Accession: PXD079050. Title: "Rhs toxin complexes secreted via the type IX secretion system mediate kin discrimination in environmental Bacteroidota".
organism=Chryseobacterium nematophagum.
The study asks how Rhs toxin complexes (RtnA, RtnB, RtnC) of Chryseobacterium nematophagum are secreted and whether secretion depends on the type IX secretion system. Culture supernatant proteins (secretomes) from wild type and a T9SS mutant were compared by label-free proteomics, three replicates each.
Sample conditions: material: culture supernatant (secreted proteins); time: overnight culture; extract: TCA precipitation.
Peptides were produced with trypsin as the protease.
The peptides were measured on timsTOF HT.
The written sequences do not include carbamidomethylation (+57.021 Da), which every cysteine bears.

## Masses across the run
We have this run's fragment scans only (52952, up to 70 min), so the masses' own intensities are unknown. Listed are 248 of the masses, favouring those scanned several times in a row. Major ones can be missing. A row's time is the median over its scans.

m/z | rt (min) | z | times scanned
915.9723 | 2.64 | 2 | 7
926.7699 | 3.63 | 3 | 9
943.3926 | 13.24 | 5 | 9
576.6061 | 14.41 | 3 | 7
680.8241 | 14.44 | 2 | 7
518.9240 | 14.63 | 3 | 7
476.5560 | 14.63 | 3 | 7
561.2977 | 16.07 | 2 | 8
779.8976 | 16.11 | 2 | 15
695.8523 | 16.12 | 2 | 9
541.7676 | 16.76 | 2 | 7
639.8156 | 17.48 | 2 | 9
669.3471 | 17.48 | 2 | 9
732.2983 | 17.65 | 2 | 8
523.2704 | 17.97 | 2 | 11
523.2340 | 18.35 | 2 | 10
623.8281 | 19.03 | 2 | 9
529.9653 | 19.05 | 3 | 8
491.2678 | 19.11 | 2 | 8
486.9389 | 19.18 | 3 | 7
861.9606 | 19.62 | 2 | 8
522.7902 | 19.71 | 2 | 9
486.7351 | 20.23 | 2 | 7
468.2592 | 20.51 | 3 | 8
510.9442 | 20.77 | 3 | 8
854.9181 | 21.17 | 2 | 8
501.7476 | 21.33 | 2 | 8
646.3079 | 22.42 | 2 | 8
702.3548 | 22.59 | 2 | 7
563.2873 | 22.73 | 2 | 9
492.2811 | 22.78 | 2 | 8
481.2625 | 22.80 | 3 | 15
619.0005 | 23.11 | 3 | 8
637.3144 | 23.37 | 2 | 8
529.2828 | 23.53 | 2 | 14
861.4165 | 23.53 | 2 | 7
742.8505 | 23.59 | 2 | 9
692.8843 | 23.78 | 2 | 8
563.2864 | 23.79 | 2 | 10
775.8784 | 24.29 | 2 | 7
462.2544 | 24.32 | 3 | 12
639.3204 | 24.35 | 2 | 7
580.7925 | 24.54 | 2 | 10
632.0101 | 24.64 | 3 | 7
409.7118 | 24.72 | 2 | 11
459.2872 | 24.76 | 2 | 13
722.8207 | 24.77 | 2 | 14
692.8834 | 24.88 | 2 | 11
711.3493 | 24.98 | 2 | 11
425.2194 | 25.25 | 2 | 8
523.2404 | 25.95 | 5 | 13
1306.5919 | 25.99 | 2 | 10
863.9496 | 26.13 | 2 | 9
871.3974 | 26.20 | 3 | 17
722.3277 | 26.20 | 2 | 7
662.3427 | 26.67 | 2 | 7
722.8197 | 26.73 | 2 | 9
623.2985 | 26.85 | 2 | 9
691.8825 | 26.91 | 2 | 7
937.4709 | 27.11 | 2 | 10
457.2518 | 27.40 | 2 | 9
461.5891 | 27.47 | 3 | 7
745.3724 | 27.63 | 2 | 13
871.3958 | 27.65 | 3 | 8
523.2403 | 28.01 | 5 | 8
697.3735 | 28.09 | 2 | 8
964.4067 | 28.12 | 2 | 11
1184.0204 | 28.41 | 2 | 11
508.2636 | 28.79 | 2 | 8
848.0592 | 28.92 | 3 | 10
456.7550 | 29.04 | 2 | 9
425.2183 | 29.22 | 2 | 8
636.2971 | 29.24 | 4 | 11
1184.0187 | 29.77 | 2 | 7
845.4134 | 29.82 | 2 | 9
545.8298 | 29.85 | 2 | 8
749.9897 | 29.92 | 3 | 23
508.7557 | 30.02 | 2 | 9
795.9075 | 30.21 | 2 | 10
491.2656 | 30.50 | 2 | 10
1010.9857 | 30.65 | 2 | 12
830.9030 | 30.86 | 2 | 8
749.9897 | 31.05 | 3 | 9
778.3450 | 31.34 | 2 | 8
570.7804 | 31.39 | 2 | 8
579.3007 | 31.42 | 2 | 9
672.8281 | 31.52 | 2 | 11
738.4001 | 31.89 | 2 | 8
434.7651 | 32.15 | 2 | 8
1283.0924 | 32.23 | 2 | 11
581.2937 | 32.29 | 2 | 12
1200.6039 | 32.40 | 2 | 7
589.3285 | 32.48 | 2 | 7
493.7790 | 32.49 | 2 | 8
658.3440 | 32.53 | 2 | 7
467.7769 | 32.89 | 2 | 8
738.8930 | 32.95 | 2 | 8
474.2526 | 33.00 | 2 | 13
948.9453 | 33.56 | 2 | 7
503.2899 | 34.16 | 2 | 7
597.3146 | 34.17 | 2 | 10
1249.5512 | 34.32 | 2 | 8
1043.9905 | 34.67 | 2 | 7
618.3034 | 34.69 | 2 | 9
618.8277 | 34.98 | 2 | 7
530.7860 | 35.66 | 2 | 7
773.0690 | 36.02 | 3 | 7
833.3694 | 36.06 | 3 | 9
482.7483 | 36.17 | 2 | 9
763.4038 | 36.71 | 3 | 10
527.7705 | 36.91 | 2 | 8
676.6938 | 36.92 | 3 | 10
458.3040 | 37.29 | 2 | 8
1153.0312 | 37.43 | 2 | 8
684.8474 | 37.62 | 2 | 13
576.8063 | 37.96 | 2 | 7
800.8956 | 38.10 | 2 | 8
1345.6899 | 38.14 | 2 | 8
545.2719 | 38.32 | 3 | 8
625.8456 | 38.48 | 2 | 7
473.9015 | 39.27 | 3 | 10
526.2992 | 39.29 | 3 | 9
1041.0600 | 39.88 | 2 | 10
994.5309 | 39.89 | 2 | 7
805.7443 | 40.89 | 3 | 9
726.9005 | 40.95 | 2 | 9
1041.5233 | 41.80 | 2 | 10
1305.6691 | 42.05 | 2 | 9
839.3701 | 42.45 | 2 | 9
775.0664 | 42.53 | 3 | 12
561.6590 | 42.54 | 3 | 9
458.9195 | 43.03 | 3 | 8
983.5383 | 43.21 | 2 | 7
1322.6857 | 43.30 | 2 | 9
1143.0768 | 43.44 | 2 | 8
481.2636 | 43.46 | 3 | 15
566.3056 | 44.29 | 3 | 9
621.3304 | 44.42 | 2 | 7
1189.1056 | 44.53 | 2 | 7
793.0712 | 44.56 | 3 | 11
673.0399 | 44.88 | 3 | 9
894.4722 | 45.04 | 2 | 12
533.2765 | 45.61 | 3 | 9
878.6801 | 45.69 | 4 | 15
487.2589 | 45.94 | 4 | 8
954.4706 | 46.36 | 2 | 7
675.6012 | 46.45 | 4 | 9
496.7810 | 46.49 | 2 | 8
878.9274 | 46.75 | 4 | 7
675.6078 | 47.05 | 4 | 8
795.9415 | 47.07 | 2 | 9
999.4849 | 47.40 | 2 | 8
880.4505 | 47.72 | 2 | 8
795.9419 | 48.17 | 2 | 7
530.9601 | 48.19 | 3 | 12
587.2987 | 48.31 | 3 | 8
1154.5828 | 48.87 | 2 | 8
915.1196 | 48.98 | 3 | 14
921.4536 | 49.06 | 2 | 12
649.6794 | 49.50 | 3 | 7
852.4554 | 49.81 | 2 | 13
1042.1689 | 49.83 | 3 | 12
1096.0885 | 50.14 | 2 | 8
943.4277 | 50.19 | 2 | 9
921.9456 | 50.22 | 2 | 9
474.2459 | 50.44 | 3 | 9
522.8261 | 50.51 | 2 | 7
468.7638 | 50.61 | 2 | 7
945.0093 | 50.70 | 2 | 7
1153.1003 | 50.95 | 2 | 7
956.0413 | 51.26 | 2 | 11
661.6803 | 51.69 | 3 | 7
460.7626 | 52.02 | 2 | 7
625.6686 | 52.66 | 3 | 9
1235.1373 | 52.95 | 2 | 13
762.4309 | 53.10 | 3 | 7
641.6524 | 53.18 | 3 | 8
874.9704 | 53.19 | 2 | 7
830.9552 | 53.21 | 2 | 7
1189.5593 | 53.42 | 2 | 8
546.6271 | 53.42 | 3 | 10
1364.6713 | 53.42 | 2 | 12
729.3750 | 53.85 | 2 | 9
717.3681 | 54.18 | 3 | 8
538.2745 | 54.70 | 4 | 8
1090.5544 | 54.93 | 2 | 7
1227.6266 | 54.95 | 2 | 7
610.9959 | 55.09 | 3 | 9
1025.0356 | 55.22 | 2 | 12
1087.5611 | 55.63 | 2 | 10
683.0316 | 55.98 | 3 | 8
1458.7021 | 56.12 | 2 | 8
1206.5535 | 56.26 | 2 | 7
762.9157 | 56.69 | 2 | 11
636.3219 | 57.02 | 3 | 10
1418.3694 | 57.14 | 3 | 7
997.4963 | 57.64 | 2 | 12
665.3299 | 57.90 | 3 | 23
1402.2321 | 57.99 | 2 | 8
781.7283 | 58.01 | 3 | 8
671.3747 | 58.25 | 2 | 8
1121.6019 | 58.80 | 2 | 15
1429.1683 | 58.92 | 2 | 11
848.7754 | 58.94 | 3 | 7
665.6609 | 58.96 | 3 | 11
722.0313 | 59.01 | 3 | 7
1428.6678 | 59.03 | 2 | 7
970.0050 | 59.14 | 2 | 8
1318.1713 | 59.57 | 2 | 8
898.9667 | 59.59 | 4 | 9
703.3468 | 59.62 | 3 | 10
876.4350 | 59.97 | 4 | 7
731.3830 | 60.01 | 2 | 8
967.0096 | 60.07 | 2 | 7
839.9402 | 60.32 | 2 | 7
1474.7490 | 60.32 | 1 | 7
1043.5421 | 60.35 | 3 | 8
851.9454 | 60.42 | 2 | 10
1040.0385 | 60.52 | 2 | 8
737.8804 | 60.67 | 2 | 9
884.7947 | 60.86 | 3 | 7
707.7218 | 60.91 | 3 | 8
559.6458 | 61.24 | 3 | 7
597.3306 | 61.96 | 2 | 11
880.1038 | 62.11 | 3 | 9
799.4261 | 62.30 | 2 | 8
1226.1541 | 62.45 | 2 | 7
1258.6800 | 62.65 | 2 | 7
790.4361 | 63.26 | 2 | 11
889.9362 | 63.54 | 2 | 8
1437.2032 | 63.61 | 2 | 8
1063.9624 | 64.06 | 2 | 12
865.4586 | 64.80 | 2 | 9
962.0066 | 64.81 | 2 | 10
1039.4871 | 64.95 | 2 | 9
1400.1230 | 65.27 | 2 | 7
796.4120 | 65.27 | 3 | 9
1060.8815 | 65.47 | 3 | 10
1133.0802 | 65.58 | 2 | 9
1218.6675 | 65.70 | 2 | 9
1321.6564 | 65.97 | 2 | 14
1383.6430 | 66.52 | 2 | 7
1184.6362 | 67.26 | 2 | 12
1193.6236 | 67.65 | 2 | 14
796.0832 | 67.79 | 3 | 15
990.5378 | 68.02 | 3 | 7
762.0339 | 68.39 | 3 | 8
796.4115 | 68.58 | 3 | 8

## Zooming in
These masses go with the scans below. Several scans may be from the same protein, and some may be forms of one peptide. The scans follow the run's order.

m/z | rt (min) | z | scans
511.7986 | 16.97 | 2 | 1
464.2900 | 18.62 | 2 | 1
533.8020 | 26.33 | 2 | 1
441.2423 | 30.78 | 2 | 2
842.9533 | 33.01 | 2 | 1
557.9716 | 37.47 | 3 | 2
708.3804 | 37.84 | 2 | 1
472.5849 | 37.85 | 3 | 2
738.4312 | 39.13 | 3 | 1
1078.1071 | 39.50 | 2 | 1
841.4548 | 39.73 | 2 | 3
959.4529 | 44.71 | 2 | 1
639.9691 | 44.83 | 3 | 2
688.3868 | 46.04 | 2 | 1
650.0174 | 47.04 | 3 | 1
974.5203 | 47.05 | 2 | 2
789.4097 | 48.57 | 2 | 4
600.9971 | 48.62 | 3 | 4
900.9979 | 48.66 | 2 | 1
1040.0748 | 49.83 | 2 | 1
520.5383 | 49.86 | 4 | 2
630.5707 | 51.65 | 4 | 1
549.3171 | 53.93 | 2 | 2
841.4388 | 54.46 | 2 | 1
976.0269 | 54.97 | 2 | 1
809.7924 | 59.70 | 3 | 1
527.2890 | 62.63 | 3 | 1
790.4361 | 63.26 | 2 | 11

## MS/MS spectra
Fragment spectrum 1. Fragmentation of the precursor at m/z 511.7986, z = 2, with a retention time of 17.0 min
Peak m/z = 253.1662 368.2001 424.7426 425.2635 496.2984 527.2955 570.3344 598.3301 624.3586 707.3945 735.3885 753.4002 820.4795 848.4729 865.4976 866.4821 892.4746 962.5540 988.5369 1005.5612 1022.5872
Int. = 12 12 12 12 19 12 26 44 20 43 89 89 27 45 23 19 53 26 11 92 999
Explained peaks: y3 (425.2635), y4 (496.2984), y5 (624.3586), y6 (753.4002), b4 (527.2955), b5 (598.3301), b6 (735.3885), b6^2 (368.2001), b7 (848.4729), b7^2 (424.7426), y7-NH3 (892.4746), b2-NH3 (253.1662), a5 (570.3344), a6 (707.3945), a7 (820.4795), prec (1022.5872)
First choice: LREQAHLR
Probability correct: 99%
From: Asparagine--tRNA ligase (asnS, A0A3M7TF71)

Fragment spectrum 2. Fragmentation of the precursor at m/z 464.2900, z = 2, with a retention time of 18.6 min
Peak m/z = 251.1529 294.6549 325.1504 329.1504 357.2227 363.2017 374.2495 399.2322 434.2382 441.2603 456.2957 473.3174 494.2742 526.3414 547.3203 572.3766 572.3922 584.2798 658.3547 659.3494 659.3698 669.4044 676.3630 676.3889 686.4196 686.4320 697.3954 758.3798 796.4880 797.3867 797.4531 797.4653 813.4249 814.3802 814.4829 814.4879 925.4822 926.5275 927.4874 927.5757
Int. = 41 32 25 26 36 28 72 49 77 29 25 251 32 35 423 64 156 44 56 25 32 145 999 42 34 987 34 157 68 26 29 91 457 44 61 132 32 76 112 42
Explained peaks: y3 (374.2495), y4 (473.3174), y5 (572.3922), y6 (686.4320), y7 (814.4879), y3-NH3 (357.2227), y4-NH3 (456.2957), y6-NH3 (669.4044), y7-NH3 (797.4653), y7-NH3^2 (399.2322), prec (927.5757)
First choice: LQNVVAKR
Probability correct: 99%
From: Asparagine--tRNA ligase (asnS, A0A3M7TF71)

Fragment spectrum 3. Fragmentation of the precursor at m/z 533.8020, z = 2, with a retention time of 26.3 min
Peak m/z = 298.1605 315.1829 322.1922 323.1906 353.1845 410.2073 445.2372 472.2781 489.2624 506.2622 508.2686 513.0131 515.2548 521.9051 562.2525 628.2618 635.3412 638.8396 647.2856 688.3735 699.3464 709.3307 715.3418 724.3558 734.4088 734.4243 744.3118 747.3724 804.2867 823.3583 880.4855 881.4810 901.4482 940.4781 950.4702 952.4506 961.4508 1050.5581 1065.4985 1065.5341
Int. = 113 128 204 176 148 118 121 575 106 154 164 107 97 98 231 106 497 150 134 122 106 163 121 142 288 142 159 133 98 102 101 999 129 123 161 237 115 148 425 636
Explained peaks: y4 (472.2781), y5 (635.3412), y6 (734.4088), y7 (881.4810), b3-H2O (315.1829), internal-FVY (410.2073)
First choice: GKFVYPVEK
Probability correct: 99%
From: Asparagine--tRNA ligase (asnS, A0A3M7TF71)

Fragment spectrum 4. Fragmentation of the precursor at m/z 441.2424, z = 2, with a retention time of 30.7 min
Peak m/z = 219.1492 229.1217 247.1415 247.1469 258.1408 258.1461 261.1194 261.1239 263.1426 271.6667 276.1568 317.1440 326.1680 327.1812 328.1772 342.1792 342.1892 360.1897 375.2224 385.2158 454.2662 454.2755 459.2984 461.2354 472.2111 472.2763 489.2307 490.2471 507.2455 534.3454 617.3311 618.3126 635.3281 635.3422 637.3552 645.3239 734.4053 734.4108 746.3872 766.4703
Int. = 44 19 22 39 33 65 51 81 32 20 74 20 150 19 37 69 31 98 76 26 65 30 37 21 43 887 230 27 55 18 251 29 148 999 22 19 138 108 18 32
Compared with scan 3, this peptide measures about 185.12 Da lighter. The peaks in common include scan 3's y4, y5 and y6.
Explained peaks: y2 (276.1568), y3 (375.2224), y4 (472.2763), y5 (635.3422), y6 (734.4108), b2 (247.1415), y2-H2O (258.1461), y4-H2O (454.2662), y5-H2O (617.3311), y5-NH3 (618.3126), a2 (219.1492), internal-YP (261.1239), internal-VYP (360.1897)
First choice: FVYPVEK
Probability correct: 99%
From: Asparagine--tRNA ligase (asnS, A0A3M7TF71)

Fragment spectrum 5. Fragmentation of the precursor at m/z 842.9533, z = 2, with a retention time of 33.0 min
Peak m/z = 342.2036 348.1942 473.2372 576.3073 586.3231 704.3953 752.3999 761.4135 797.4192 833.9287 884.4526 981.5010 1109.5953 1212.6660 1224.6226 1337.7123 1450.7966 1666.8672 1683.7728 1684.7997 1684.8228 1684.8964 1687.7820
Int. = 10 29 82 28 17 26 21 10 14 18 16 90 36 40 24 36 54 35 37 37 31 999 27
Explained peaks: y4 (473.2372), y5 (586.3231), y7 (797.4192), y8 (884.4526), y9 (981.5010), y10 (1109.5953), y11 (1224.6226), y12 (1337.7123), y13 (1450.7966), y14^2 (761.4135), b3 (348.1942), b5 (576.3073), b6 (704.3953), b11 (1212.6660), prec (1684.8964), internal-ILD (342.2036)
First choice: YAILDKPSPNLPNDK
Probability correct: 99%
From: DUF1343 domain-containing protein (D1632_07455, A0A3M7LBT8)

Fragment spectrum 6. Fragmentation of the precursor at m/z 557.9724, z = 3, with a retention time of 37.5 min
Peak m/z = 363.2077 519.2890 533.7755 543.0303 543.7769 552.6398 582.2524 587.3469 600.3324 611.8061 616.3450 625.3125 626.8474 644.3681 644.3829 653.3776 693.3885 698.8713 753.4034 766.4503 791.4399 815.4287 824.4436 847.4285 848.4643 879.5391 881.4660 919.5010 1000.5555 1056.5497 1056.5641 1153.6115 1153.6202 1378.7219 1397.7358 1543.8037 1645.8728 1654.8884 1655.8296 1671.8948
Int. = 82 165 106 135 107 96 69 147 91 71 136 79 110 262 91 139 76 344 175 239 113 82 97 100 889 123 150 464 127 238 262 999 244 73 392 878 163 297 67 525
Explained peaks: y5 (587.3469), y6 (644.3681), y7 (791.4399), y8 (848.4643), y9 (919.5010), y10 (1056.5641), y11 (1153.6115), y12^2 (626.8474), y14^2 (698.8713), y15 (1543.8037), b5 (519.2890), b6 (616.3450), b7 (753.4034), b8 (824.4436), b9 (881.4660), y14-H2O (1378.7219), prec (1671.8948)
First choice: KFGSVPHAGFGLGLER
Probability correct: 99%
From: Asparagine--tRNA ligase (asnS, A0A3M7TF71)

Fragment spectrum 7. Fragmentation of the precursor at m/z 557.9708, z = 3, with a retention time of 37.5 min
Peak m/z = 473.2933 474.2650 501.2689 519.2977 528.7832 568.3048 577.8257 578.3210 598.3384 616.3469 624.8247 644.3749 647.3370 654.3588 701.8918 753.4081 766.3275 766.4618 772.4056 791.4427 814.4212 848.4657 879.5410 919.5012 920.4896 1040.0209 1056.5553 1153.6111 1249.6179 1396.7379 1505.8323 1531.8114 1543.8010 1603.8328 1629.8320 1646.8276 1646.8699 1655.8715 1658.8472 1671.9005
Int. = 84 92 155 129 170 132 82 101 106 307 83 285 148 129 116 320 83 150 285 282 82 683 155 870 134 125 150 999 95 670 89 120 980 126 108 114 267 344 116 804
The same precursor as scan 6 and at about the same time. Recurring here: that scan's b7, y6, y7, y8, y9, y10, y11 and y15.
Explained peaks: y4 (474.2650), y6 (644.3749), y7 (791.4427), y8 (848.4657), y9 (919.5012), y10 (1056.5553), y10^2 (528.7832), y11 (1153.6111), y14 (1396.7379), y15 (1543.8010), y15^2 (772.4056), b5 (519.2977), b6 (616.3469), b7 (753.4081), y11-H2O^2 (568.3048), b6-H2O (598.3384), prec (1671.9005)
First choice: KFGSVPHAGFGLGLER
Probability correct: 99%
From: Asparagine--tRNA ligase (asnS, A0A3M7TF71)

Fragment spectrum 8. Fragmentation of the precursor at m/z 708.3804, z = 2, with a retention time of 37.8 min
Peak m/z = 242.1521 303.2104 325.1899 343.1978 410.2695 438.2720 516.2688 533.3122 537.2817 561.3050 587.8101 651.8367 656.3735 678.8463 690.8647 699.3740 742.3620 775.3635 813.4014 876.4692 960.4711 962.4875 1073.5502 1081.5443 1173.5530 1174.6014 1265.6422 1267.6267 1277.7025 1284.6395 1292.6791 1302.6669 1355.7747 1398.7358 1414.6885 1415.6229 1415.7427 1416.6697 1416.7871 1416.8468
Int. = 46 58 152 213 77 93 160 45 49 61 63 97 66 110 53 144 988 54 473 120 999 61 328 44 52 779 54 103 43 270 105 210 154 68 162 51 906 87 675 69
Explained peaks: y4 (516.2688), y6 (742.3620), y7 (813.4014), y8 (960.4711), y9 (1073.5502), y9^2 (537.2817), y10 (1174.6014), y10^2 (587.8101), y11 (1302.6669), y11^2 (651.8367), b2 (242.1521), b3 (343.1978), y11-H2O (1284.6395), b3-H2O (325.1899), b4-H2O (438.2720), b6-H2O (656.3735), prec-H2O^2 (699.3740), prec (1415.7427)
First choice: IQTIFAPEHGFR
Probability correct: 99%
From: DUF1343 domain-containing protein (D1632_07455, A0A3M7LBT8)

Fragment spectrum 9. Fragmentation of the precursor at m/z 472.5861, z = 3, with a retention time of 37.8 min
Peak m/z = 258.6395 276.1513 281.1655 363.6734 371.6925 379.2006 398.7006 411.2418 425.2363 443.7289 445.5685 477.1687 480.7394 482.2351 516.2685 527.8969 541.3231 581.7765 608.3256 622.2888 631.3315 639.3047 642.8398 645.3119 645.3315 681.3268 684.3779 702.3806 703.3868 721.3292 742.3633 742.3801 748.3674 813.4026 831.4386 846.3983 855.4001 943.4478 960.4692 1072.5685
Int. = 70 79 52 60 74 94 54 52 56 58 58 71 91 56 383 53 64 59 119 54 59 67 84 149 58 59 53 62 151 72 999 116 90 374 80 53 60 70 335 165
Same neutral mass as scan 8, at another charge and at about the same time. Recurring here: scan 8's y4, y6, y7 and y8.
Explained peaks: y4 (516.2685), y4^2 (258.6395), y5 (645.3119), y6 (742.3633), y7 (813.4026), y8 (960.4692), y8^2 (480.7394), y8-NH3 (943.4478)
First choice: IQTIFAPEHGFR
Probability correct: 90%
From: DUF1343 domain-containing protein (D1632_07455, A0A3M7LBT8)

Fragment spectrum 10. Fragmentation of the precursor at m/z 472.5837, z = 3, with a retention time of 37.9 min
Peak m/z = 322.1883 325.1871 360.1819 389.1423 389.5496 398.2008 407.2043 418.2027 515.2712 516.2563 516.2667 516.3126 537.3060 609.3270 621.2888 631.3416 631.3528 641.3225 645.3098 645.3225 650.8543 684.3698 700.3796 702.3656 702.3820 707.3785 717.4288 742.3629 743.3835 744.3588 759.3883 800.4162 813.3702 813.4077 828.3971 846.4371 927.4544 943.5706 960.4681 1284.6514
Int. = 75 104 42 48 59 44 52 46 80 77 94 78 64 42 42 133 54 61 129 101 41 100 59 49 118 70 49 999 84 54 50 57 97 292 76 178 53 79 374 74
The same precursor as scan 9 and at about the same time. Recurring here: that scan's y4, y5, y6, y7 and y8.
Explained peaks: y2 (322.1883), y4 (516.2667), y5 (645.3098), y6 (742.3629), y7 (813.4077), y7^2 (407.2043), y8 (960.4681), y7-H2O^2 (398.2008), y11-H2O (1284.6514), b3-H2O (325.1871)
First choice: IQTIFAPEHGFR
Probability correct: 99%
From: DUF1343 domain-containing protein (D1632_07455, A0A3M7LBT8)

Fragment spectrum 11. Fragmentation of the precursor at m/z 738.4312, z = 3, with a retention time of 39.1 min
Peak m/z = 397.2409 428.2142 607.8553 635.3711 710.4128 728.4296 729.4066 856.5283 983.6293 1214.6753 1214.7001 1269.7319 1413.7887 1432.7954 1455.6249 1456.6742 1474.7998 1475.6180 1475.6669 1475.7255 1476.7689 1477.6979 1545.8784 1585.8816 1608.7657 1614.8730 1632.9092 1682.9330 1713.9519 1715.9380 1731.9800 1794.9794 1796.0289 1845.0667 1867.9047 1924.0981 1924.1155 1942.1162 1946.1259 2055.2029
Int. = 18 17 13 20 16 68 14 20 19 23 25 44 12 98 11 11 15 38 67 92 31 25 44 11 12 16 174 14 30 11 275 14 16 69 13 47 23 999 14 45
Explained peaks: y7 (728.4296), y8 (856.5283), y12 (1269.7319), y12^2 (635.3711), y13 (1432.7954), y14 (1545.8784), y15 (1632.9092), y16 (1731.9800), y17 (1845.0667), y18 (1942.1162), y19 (2055.2029), y18-H2O (1924.0981)
First choice: TGIPIVSLYGNNKKPTAAQLK
Probability correct: 99%
From: DUF1343 domain-containing protein (D1632_07455, A0A3M7LBT8)

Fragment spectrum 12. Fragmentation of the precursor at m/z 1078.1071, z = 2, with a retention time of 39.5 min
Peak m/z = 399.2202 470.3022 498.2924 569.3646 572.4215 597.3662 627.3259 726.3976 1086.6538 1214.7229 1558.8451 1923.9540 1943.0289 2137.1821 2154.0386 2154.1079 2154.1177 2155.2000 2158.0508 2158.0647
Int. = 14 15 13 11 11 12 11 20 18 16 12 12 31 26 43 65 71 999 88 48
Explained peaks: y5 (572.4215), y10 (1086.6538), y12 (1214.7229), y15 (1558.8451), y19 (1943.0289), b4 (399.2202), b5 (498.2924), b6 (597.3662), b7 (726.3976), a6 (569.3646), prec (2155.2000)
First choice: IVGEVVESQGAGQTVEILAKK
Probability correct: 90%
From: Asparagine--tRNA ligase (asnS, A0A3M7TF71)

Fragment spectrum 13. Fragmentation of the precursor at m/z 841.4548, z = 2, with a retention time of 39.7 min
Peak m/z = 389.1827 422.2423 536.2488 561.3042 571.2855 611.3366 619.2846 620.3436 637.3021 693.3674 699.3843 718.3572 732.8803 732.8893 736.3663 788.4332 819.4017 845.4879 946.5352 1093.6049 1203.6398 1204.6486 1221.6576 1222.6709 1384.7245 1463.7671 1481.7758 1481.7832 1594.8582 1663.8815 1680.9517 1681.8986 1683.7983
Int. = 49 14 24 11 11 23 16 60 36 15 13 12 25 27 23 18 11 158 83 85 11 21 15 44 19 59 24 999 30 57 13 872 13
Explained peaks: y4 (422.2423), y6 (620.3436), y8 (845.4879), y9 (946.5352), y10 (1093.6049), y11 (1221.6576), y11^2 (611.3366), y12 (1384.7245), y13 (1481.7758), y14 (1594.8582), b6 (736.3663), b13^2 (732.8803), y13-H2O (1463.7671), b5-H2O (571.2855), b6-H2O (718.3572), b7-H2O (819.4017), prec (1681.8986), internal-PYQ (389.1827), internal-PYQF (536.2488), internal-PYQFT (637.3021)
First choice: SLPYQFTPKPTFGAK
Probability correct: 99%
From: DUF1343 domain-containing protein (D1632_07455, A0A3M7LBT8)

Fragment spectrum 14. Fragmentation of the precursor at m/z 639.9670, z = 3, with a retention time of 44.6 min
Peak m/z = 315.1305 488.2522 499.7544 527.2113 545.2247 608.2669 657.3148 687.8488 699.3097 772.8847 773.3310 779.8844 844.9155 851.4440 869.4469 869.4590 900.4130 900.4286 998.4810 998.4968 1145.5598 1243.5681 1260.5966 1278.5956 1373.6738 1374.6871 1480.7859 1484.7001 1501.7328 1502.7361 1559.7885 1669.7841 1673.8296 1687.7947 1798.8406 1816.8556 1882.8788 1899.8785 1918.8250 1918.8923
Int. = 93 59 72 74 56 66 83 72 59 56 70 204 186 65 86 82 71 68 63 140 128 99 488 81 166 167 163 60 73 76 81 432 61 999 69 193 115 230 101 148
Explained peaks: y7 (869.4469), y8 (998.4968), y8^2 (499.7544), y9 (1145.5598), y10 (1260.5966), y11 (1373.6738), y12 (1501.7328), y13^2 (779.8844), y14 (1687.7947), y15 (1816.8556), b5 (545.2247), b7 (773.3310), y7-H2O (851.4440), y10-NH3 (1243.5681), y12-NH3 (1484.7001), y14-H2O (1669.7841), y15-H2O (1798.8406), y15-NH3^2 (900.4130), b5-H2O (527.2113), internal-EGQ (315.1305), y11+i (1374.6871), y12+i (1502.7361)
First choice: TEEGQIDFEQDFFGKK
Probability correct: 99%
From: Asparagine--tRNA ligase (asnS, A0A3M7TF71)

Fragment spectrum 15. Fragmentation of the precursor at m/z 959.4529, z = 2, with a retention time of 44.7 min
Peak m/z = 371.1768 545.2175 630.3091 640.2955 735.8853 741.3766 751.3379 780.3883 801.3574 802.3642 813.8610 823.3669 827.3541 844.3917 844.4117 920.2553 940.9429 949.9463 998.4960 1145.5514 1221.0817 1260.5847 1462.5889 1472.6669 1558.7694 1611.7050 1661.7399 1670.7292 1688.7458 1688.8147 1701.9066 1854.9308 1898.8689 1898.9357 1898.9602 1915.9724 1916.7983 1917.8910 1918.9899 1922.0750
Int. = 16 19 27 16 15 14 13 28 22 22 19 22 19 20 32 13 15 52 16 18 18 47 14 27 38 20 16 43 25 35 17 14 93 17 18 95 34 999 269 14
The same neutral mass as scan 14, in a different charge state and at about the same time. Shared peaks include scan 14's b5, y8, y9 and y10.
Explained peaks: y8 (998.4960), y9 (1145.5514), y10 (1260.5847), y13 (1558.7694), y14^2 (844.4117), b5 (545.2175), b6-H2O (640.2955), prec (1917.8910)
First choice: TEEGQIDFEQDFFGKK
Probability correct: 90%
From: Asparagine--tRNA ligase (asnS, A0A3M7TF71)

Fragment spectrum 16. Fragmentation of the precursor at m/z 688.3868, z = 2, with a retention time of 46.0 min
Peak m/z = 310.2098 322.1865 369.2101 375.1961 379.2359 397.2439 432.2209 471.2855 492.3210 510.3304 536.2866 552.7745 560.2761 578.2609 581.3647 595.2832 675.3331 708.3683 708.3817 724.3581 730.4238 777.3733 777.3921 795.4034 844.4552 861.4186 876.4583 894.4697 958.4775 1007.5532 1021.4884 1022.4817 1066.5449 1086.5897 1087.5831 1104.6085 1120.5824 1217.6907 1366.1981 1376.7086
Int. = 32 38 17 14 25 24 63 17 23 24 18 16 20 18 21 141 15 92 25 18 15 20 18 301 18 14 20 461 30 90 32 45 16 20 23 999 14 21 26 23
Relative to scan 11, this peptide measures about 837.51 Da lighter. Shifted by that mass: scan 11's y12 to 432.2209 (y4 here), y13 to 595.2832 (y5 here), y14 to 708.3683 (y6 here), y15 to 795.4034 (y7 here), y16 to 894.4697 (y8 here).
Explained peaks: y3 (375.1961), y4 (432.2209), y5 (595.2832), y6 (708.3683), y7 (795.4034), y8 (894.4697), y9 (1007.5532), y10 (1104.6085), y11 (1217.6907), b4 (369.2101), b6 (581.3647), y5-NH3 (578.2609), y7-H2O (777.3921), y8-H2O (876.4583), y10-H2O (1086.5897), y10-NH3 (1087.5831), internal-PIVS (397.2439), internal-PIVSL (510.3304)
First choice: TGIPIVSLYGNNK
Probability correct: 99%
From: DUF1343 domain-containing protein (D1632_07455, A0A3M7LBT8)

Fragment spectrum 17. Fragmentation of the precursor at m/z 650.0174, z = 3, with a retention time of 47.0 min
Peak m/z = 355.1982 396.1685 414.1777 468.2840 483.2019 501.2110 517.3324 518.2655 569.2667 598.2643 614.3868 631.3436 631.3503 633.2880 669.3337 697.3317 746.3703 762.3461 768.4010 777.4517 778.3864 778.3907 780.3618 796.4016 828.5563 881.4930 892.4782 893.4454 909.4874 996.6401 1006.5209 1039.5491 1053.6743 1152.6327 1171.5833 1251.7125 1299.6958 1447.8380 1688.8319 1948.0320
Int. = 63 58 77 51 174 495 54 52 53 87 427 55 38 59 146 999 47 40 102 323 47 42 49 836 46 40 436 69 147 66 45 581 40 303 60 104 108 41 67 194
Explained peaks: y4 (517.3324), y5 (614.3868), y6 (777.4517), y7 (892.4782), y8 (1039.5491), y9 (1152.6327), y10 (1251.7125), y12 (1447.8380), b3 (414.1777), b4 (501.2110), b5 (598.2643), b6 (697.3317), b7 (796.4016), b8 (909.4874), b10 (1171.5833), b14 (1688.8319), b3-H2O (396.1685), b4-H2O (483.2019), b7-H2O (778.3864), a6 (669.3337), a7 (768.4010), a8 (881.4930), prec (1948.0320), internal-PKE (355.1982), internal-PKEI (468.2840), internal-YPKE (518.2655)
First choice: HFESPVVLFDYPKEIK
Probability correct: 99%
From: Asparagine--tRNA ligase (asnS, A0A3M7TF71)

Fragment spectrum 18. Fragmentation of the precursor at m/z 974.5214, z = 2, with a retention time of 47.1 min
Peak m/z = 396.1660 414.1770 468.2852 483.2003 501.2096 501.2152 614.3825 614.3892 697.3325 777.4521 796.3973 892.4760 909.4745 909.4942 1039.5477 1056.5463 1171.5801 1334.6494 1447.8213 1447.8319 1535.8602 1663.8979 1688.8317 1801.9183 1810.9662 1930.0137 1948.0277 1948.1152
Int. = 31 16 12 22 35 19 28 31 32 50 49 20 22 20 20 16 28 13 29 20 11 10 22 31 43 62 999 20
Same neutral mass as scan 17, at another charge and at about the same time. The peaks in common include that scan's b7, b10, b14, y5, y6, y7, y8 and y12.
Explained peaks: y5 (614.3892), y6 (777.4521), y7 (892.4760), y8 (1039.5477), y12 (1447.8213), y14 (1663.8979), y15 (1810.9662), b3 (414.1770), b4 (501.2096), b6 (697.3325), b7 (796.3973), b9 (1056.5463), b10 (1171.5801), b11 (1334.6494), b14 (1688.8317), b15 (1801.9183), b3-H2O (396.1660), b4-H2O (483.2003), prec (1948.0277), internal-PKEI (468.2852)
First choice: HFESPVVLFDYPKEIK
Probability correct: 99%
From: Asparagine--tRNA ligase (asnS, A0A3M7TF71)

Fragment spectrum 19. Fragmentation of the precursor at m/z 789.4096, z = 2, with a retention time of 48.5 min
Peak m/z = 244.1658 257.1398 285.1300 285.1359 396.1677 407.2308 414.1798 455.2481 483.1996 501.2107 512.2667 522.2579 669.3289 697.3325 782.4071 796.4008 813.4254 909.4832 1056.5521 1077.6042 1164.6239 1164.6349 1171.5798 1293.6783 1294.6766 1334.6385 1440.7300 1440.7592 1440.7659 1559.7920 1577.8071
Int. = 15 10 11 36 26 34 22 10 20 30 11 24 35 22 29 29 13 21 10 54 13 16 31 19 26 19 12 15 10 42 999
Relative to scan 18, this peptide measures about 370.22 Da lighter. Shared peaks include that scan's b3, b4, b6, b7, b9, b10 and b11. Shifted by that mass: scan 18's y5 to 244.1658 (y2 here), y6 to 407.2308 (y3 here), y7 to 522.2579 (y4 here), y8 to 669.3289 (y5 here), y12 to 1077.6042 (y9 here).
Explained peaks: y2 (244.1658), y3 (407.2308), y4 (522.2579), y5 (669.3289), y6 (782.4071), y9 (1077.6042), y10 (1164.6349), y11 (1293.6783), y12 (1440.7300), b2 (285.1359), b3 (414.1798), b4 (501.2107), b6 (697.3325), b7 (796.4008), b8 (909.4832), b8^2 (455.2481), b9 (1056.5521), b10 (1171.5798), b11 (1334.6385), b3-H2O (396.1677), b4-H2O (483.1996), a2 (257.1398), prec (1577.8071), y11+i (1294.6766)
First choice: HFESPVVLFDYPK
Probability correct: 99%
From: Asparagine--tRNA ligase (asnS, A0A3M7TF71)

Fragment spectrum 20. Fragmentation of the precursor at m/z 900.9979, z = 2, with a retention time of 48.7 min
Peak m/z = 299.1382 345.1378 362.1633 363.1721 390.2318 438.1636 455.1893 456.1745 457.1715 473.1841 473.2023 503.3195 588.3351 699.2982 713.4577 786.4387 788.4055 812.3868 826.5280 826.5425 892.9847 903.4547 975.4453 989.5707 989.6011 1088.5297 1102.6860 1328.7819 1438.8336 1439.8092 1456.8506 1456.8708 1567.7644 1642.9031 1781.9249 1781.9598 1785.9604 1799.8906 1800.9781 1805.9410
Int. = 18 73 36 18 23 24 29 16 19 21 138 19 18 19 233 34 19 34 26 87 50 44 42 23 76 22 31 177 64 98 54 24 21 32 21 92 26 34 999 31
Explained peaks: y3 (390.2318), y4 (503.3195), y6 (713.4577), y7 (826.5425), y8 (989.6011), y9 (1102.6860), y11 (1328.7819), y12 (1456.8506), y13^2 (786.4387), y14 (1642.9031), b4 (345.1378), b5 (473.2023), b7 (699.2982), b8 (812.3868), b9 (975.4453), b10 (1088.5297), y12-H2O (1438.8336), y12-NH3 (1439.8092), b5-H2O (455.1893), b5-NH3 (456.1745), prec (1800.9781)
First choice: TGADQPELYLPLLKDK
Probability correct: 99%
From: DUF1343 domain-containing protein (D1632_07455, A0A3M7LBT8)

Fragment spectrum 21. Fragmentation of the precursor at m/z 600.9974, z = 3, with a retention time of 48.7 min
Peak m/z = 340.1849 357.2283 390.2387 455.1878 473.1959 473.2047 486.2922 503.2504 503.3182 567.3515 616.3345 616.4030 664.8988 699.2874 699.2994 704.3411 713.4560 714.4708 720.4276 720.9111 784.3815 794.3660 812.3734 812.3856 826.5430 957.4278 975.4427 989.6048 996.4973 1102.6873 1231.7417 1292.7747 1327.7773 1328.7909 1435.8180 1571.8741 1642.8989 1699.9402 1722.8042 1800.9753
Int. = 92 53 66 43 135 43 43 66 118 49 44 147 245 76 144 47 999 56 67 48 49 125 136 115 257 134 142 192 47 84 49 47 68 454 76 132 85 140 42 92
The same neutral mass as scan 20, at another charge and at about the same time. The peaks in common include that scan's y3, y4, y6, y7, y8, y9, y11 and y14.
Explained peaks: y3 (390.2387), y4 (503.3182), y5 (616.4030), y6 (713.4560), y6^2 (357.2283), y7 (826.5430), y8 (989.6048), y9 (1102.6873), y10 (1231.7417), y11 (1328.7909), y11^2 (664.8988), y13 (1571.8741), y14 (1642.8989), y15 (1699.9402), b5 (473.1959), b7 (699.2994), b8 (812.3734), b9 (975.4427), y4-NH3 (486.2922), b5-H2O (455.1878), b8-H2O (794.3660), b9-H2O (957.4278), a8 (784.3815), prec (1800.9753), internal-PEL (340.1849), internal-PELY (503.2504), internal-PLLKD (567.3515), internal-PELYL (616.3345)
First choice: TGADQPELYLPLLKDK
Probability correct: 99%
From: DUF1343 domain-containing protein (D1632_07455, A0A3M7LBT8)

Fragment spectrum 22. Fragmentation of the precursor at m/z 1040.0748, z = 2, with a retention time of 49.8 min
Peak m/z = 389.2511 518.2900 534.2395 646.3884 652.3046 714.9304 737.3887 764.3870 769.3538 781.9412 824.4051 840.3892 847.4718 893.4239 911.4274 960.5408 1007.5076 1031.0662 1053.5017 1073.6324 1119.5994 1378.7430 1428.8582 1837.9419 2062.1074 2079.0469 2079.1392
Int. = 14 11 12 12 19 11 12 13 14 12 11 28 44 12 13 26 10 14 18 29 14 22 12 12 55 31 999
Explained peaks: y3 (389.2511), y4 (518.2900), y5 (646.3884), y7 (847.4718), y8 (960.5408), y9 (1073.6324), y12 (1428.8582), y12^2 (714.9304), b7 (764.3870), b8 (893.4239), b10 (1119.5994), prec-H2O^2 (1031.0662), prec (2079.1392)
First choice: VSYTEAIEILLNSKENKK
Probability correct: 90%
From: Asparagine--tRNA ligase (asnS, A0A3M7TF71)

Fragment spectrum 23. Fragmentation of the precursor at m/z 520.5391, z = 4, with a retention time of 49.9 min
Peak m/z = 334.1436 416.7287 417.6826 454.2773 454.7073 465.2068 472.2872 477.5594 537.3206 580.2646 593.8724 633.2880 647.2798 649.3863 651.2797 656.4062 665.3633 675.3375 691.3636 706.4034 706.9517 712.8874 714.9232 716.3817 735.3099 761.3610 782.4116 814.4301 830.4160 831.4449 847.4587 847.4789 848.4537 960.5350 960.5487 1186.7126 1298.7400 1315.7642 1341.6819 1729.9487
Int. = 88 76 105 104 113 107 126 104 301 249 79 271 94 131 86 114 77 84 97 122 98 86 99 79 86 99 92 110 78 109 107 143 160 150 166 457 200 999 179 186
The same neutral mass as scan 22, in a different charge state and at about the same time. Shared peaks include that scan's y7, y8 and y12^2.
Explained peaks: y7 (847.4587), y8 (960.5487), y9^2 (537.3206), y10 (1186.7126), y10^2 (593.8724), y11 (1315.7642), y12^2 (714.9232), y15 (1729.9487), b5 (580.2646), y6-NH3 (716.3817), y11-NH3 (1298.7400), y11-H2O^2 (649.3863), y12-NH3^2 (706.4034), b6-H2O (633.2880)
First choice: VSYTEAIEILLNSKENKK
Probability correct: 90%
From: Asparagine--tRNA ligase (asnS, A0A3M7TF71)

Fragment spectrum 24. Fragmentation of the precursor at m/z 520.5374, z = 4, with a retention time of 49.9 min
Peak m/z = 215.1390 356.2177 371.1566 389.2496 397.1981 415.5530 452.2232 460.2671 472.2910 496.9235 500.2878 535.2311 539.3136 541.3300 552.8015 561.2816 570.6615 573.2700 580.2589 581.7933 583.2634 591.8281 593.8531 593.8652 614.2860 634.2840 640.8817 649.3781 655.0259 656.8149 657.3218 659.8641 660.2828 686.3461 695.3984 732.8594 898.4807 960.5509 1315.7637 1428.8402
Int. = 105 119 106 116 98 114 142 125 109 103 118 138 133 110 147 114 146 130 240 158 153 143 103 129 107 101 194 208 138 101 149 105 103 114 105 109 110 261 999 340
The same precursor as scan 23 and at about the same time. Shared peaks include scan 23's b5, y8, y10^2 and y11.
Explained peaks: y3 (389.2496), y8 (960.5509), y10^2 (593.8652), y11 (1315.7637), y12 (1428.8402), b5 (580.2589), y4-H2O (500.2878), y11-H2O^2 (649.3781), internal-IEI (356.2177)
First choice: VSYTEAIEILLNSKENKK
Probability correct: 90%
From: Asparagine--tRNA ligase (asnS, A0A3M7TF71)

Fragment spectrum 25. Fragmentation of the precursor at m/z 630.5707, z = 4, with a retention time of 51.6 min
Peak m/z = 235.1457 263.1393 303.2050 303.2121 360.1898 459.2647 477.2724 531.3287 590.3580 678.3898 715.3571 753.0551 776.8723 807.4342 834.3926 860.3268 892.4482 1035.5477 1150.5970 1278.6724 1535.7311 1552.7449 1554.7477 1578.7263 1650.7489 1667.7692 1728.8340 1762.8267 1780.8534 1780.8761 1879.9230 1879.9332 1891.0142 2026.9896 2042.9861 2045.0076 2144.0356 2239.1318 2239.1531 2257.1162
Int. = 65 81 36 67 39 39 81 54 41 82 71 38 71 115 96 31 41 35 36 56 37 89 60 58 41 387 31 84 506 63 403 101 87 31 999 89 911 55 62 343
Explained peaks: y2 (303.2121), y4 (531.3287), y5 (678.3898), y6 (807.4342), y8 (1035.5477), y10 (1278.6724), y12 (1552.7449), y12^2 (776.8723), y13 (1667.7692), y13^2 (834.3926), y14 (1780.8534), y15 (1879.9230), y16 (2042.9861), y17 (2144.0356), y17^3 (715.3571), y18 (2257.1162), b2 (263.1393), b4 (477.2724), y12-NH3 (1535.7311), y13-NH3 (1650.7489), y14-H2O (1762.8267), y18-H2O (2239.1318), b4-H2O (459.2647), a2 (235.1457)
First choice: YVITYVLDNCKDDLEFLDKR
Probability correct: 99%
From: Asparagine--tRNA ligase (asnS, A0A3M7TF71)

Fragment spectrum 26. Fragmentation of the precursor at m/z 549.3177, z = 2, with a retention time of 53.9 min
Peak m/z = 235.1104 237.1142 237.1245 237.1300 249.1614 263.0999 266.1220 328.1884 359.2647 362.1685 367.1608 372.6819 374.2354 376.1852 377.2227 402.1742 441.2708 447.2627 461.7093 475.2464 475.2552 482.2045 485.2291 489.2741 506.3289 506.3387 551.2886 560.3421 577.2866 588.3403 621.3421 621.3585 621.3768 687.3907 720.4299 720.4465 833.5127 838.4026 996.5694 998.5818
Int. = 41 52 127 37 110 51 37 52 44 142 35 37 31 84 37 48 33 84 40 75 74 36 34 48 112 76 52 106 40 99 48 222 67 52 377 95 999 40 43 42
Explained peaks: y3 (359.2647), y4 (506.3289), y5 (621.3585), y6 (720.4299), y7 (833.5127), y8 (996.5694), a2 (237.1245), internal-DF (263.0999), internal-LVD (328.1884), internal-VDF (362.1685), internal-DFL (376.1852), internal-LVDF (475.2552)
First choice: TYLVDFLVK
Probability correct: 99%
From: DUF1343 domain-containing protein (D1632_07455, A0A3M7LBT8)

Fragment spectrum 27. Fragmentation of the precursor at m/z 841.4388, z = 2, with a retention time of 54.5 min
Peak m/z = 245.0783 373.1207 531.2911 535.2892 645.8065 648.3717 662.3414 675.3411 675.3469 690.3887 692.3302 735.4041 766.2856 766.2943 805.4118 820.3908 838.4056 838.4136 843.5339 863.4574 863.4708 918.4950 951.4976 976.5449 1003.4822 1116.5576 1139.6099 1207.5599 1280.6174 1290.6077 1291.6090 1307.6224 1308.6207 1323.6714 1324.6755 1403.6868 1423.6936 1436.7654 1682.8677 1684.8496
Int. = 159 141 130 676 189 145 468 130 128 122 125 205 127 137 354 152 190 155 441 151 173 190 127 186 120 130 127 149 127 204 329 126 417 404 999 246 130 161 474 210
Explained peaks: y4 (531.2911), y6 (675.3469), y7 (838.4056), y8 (951.4976), y11 (1323.6714), y11^2 (662.3414), y12 (1436.7654), y7-H2O (820.3908)
First choice: GTSLPFQIYGSPWTK
Probability correct: 90%
From: DUF1343 domain-containing protein (D1632_07455, A0A3M7LBT8)
Further peaks fit a co-eluting peptide: EIWDYIQSLPQYK, 2+, precursor 841.93. Ions: y4 (535.2892), y5 (648.3717), y6 (735.4041), y7 (863.4574), y8 (976.5449), y9 (1139.6099)

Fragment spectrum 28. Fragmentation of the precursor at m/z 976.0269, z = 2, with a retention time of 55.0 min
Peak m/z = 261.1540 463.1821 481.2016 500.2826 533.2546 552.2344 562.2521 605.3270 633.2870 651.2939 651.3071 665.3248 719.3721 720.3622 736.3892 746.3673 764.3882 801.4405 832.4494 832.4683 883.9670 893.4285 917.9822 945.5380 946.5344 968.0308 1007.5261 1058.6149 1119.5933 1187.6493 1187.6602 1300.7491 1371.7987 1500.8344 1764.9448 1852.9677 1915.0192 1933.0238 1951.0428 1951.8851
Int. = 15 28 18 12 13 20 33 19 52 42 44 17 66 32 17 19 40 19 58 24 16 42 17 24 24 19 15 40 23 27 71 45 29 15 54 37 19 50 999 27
Against scan 23, this peptide measures about 128.09 Da lighter. Moved by the same mass: scan 23's y7 to 719.3721 (y6 here), y8 to 832.4494 (y7 here), y10 to 1058.6149 (y9 here), y11 to 1187.6602 (y10 here).
Explained peaks: y2 (261.1540), y5 (605.3270), y6 (719.3721), y7 (832.4494), y8 (945.5380), y9 (1058.6149), y10 (1187.6602), y11 (1300.7491), y12 (1371.7987), y13 (1500.8344), y14^2 (801.4405), y15 (1764.9448), b6 (651.2939), b7 (764.3882), b8 (893.4285), b10 (1119.5933), y4-H2O (500.2826), y16-NH3^2 (917.9822), b5-H2O (562.2521), b6-H2O (633.2870), b7-H2O (746.3673), a7 (736.3892), prec (1951.0428), y8+i (946.5344)
First choice: VSYTEAIEILLNSKENK
Probability correct: 99%
From: Asparagine--tRNA ligase (asnS, A0A3M7TF71)

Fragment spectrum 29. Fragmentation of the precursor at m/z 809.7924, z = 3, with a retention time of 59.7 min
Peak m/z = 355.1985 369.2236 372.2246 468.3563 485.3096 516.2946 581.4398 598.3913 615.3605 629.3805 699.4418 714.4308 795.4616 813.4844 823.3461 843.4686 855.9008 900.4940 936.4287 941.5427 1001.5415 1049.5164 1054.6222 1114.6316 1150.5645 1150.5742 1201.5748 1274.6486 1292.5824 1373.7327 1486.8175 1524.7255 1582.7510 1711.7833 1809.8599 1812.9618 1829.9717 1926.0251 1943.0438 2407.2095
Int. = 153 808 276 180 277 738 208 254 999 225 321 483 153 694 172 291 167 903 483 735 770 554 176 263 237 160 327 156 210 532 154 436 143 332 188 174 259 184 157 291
Explained peaks: y3 (372.2246), y4 (485.3096), y5 (598.3913), y6 (699.4418), y7 (813.4844), y8 (941.5427), y9 (1054.6222), b4 (468.3563), b5 (581.4398), b12 (1373.7327), b13 (1486.8175), b16 (1829.9717), b17 (1943.0438), y3-NH3 (355.1985), b17-NH3 (1926.0251)
First choice: KIIILGDNFTEELQNTILQPK
Probability correct: 90%
From: Asparagine--tRNA ligase (asnS, A0A3M7TF71)

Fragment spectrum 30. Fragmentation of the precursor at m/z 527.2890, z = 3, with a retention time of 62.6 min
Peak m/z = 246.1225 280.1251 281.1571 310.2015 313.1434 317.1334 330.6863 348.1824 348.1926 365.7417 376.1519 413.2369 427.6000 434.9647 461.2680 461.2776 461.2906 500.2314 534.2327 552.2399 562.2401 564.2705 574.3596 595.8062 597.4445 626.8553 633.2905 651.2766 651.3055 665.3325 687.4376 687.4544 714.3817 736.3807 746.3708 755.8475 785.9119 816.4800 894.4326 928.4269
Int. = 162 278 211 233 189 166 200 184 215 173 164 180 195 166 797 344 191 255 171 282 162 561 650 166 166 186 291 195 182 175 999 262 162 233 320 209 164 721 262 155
Against scan 23, the neutral mass is about 499.28 Da lighter. Shifted by that mass: that scan's y8 to 461.2680 (y4 here), y10 to 687.4376 (y6 here), y11 to 816.4800 (y7 here).
Explained peaks: y3 (348.1926), y4 (461.2680), y5 (574.3596), y6 (687.4376), y7 (816.4800), b6 (651.3055), b5-H2O (562.2401), b6-H2O (633.2905), b7-H2O (746.3708)
First choice: VSYTEAIEILLNSK
Probability correct: 90%
From: Asparagine--tRNA ligase (asnS, A0A3M7TF71)

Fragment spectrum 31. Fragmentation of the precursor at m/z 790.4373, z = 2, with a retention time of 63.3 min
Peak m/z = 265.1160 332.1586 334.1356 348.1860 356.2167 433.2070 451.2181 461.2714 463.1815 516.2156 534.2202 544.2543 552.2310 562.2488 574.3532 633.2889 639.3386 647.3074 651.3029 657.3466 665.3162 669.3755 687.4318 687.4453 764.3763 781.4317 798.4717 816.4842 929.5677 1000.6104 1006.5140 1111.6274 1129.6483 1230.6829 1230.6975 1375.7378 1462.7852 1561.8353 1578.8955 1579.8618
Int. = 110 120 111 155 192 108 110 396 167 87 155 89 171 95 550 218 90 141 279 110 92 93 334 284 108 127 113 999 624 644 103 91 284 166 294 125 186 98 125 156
Same neutral mass as scan 30, in a different charge state. Recurring here: scan 30's b6, y3, y4, y5, y6 and y7.
Explained peaks: y3 (348.1860), y4 (461.2714), y5 (574.3532), y6 (687.4453), y7 (816.4842), y8 (929.5677), y9 (1000.6104), y10 (1129.6483), y11 (1230.6975), b4 (451.2181), b6 (651.3029), b7 (764.3763), b9 (1006.5140), y7-H2O (798.4717), y10-H2O (1111.6274), y12-H2O (1375.7378), y13-H2O (1462.7852), b3-H2O (332.1586), b4-H2O (433.2070), b5-H2O (562.2488), b6-H2O (633.2889), prec-H2O^2 (781.4317), prec (1579.8618), internal-IEI (356.2167)
First choice: VSYTEAIEILLNSK
Probability correct: 99%
From: Asparagine--tRNA ligase (asnS, A0A3M7TF71)

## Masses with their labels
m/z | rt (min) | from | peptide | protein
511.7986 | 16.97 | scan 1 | LREQAHLR | asnS
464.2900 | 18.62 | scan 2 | LQNVVAKR | asnS
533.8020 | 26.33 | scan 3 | GKFVYPVEK | asnS
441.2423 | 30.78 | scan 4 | FVYPVEK | asnS
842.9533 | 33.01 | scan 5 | YAILDKPSPNLPNDK | DUF1343 domain-containing protein (A0A3M7LBT8)
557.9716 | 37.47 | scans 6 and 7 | KFGSVPHAGFGLGLER | asnS
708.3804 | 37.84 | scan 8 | IQTIFAPEHGFR | DUF1343 domain-containing protein (A0A3M7LBT8)
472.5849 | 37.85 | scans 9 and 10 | IQTIFAPEHGFR | DUF1343 domain-containing protein (A0A3M7LBT8)
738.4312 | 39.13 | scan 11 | TGIPIVSLYGNNKKPTAAQLK | DUF1343 domain-containing protein (A0A3M7LBT8)
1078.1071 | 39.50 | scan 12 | IVGEVVESQGAGQTVEILAKK | asnS
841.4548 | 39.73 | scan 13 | SLPYQFTPKPTFGAK | DUF1343 domain-containing protein (A0A3M7LBT8)
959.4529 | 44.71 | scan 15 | TEEGQIDFEQDFFGKK | asnS
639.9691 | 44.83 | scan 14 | TEEGQIDFEQDFFGKK | asnS
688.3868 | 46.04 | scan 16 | TGIPIVSLYGNNK | DUF1343 domain-containing protein (A0A3M7LBT8)
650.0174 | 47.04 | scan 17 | HFESPVVLFDYPKEIK | asnS
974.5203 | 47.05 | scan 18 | HFESPVVLFDYPKEIK | asnS
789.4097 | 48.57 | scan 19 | HFESPVVLFDYPK | asnS
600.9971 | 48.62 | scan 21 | TGADQPELYLPLLKDK | DUF1343 domain-containing protein (A0A3M7LBT8)
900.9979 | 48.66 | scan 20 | TGADQPELYLPLLKDK | DUF1343 domain-containing protein (A0A3M7LBT8)
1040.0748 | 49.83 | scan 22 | VSYTEAIEILLNSKENKK | asnS
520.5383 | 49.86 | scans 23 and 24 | VSYTEAIEILLNSKENKK | asnS
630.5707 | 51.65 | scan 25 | YVITYVLDNCKDDLEFLDKR | asnS
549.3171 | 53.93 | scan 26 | TYLVDFLVK | DUF1343 domain-containing protein (A0A3M7LBT8)
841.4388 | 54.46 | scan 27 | GTSLPFQIYGSPWTK | DUF1343 domain-containing protein (A0A3M7LBT8)
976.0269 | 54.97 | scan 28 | VSYTEAIEILLNSKENK | asnS
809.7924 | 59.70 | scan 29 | KIIILGDNFTEELQNTILQPK | asnS
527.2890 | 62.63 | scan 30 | VSYTEAIEILLNSK | asnS
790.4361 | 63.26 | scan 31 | VSYTEAIEILLNSK | asnS

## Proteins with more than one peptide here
- Scans 1, 2, 3, 4, 6, 7, 12, 14, 15, 17, 18, 19, 22, 23, 24, 25, 28, 29, 30 and 31: 14 peptides of Asparagine--tRNA ligase (asnS, A0A3M7TF71). These scans cover residues 72-112, 119-126, 188-203, 270-289, 311-318, 322-348, 365-380 and 441-456 of its 482 residues.
- Scans 5, 8, 9, 10, 11, 13, 16, 20, 21, 26 and 27: 8 peptides of DUF1343 domain-containing protein (D1632_07455, A0A3M7LBT8). These scans cover residues 36-51, 67-75, 80-91, 108-128, 239-253 and 274-303 of its 398 residues.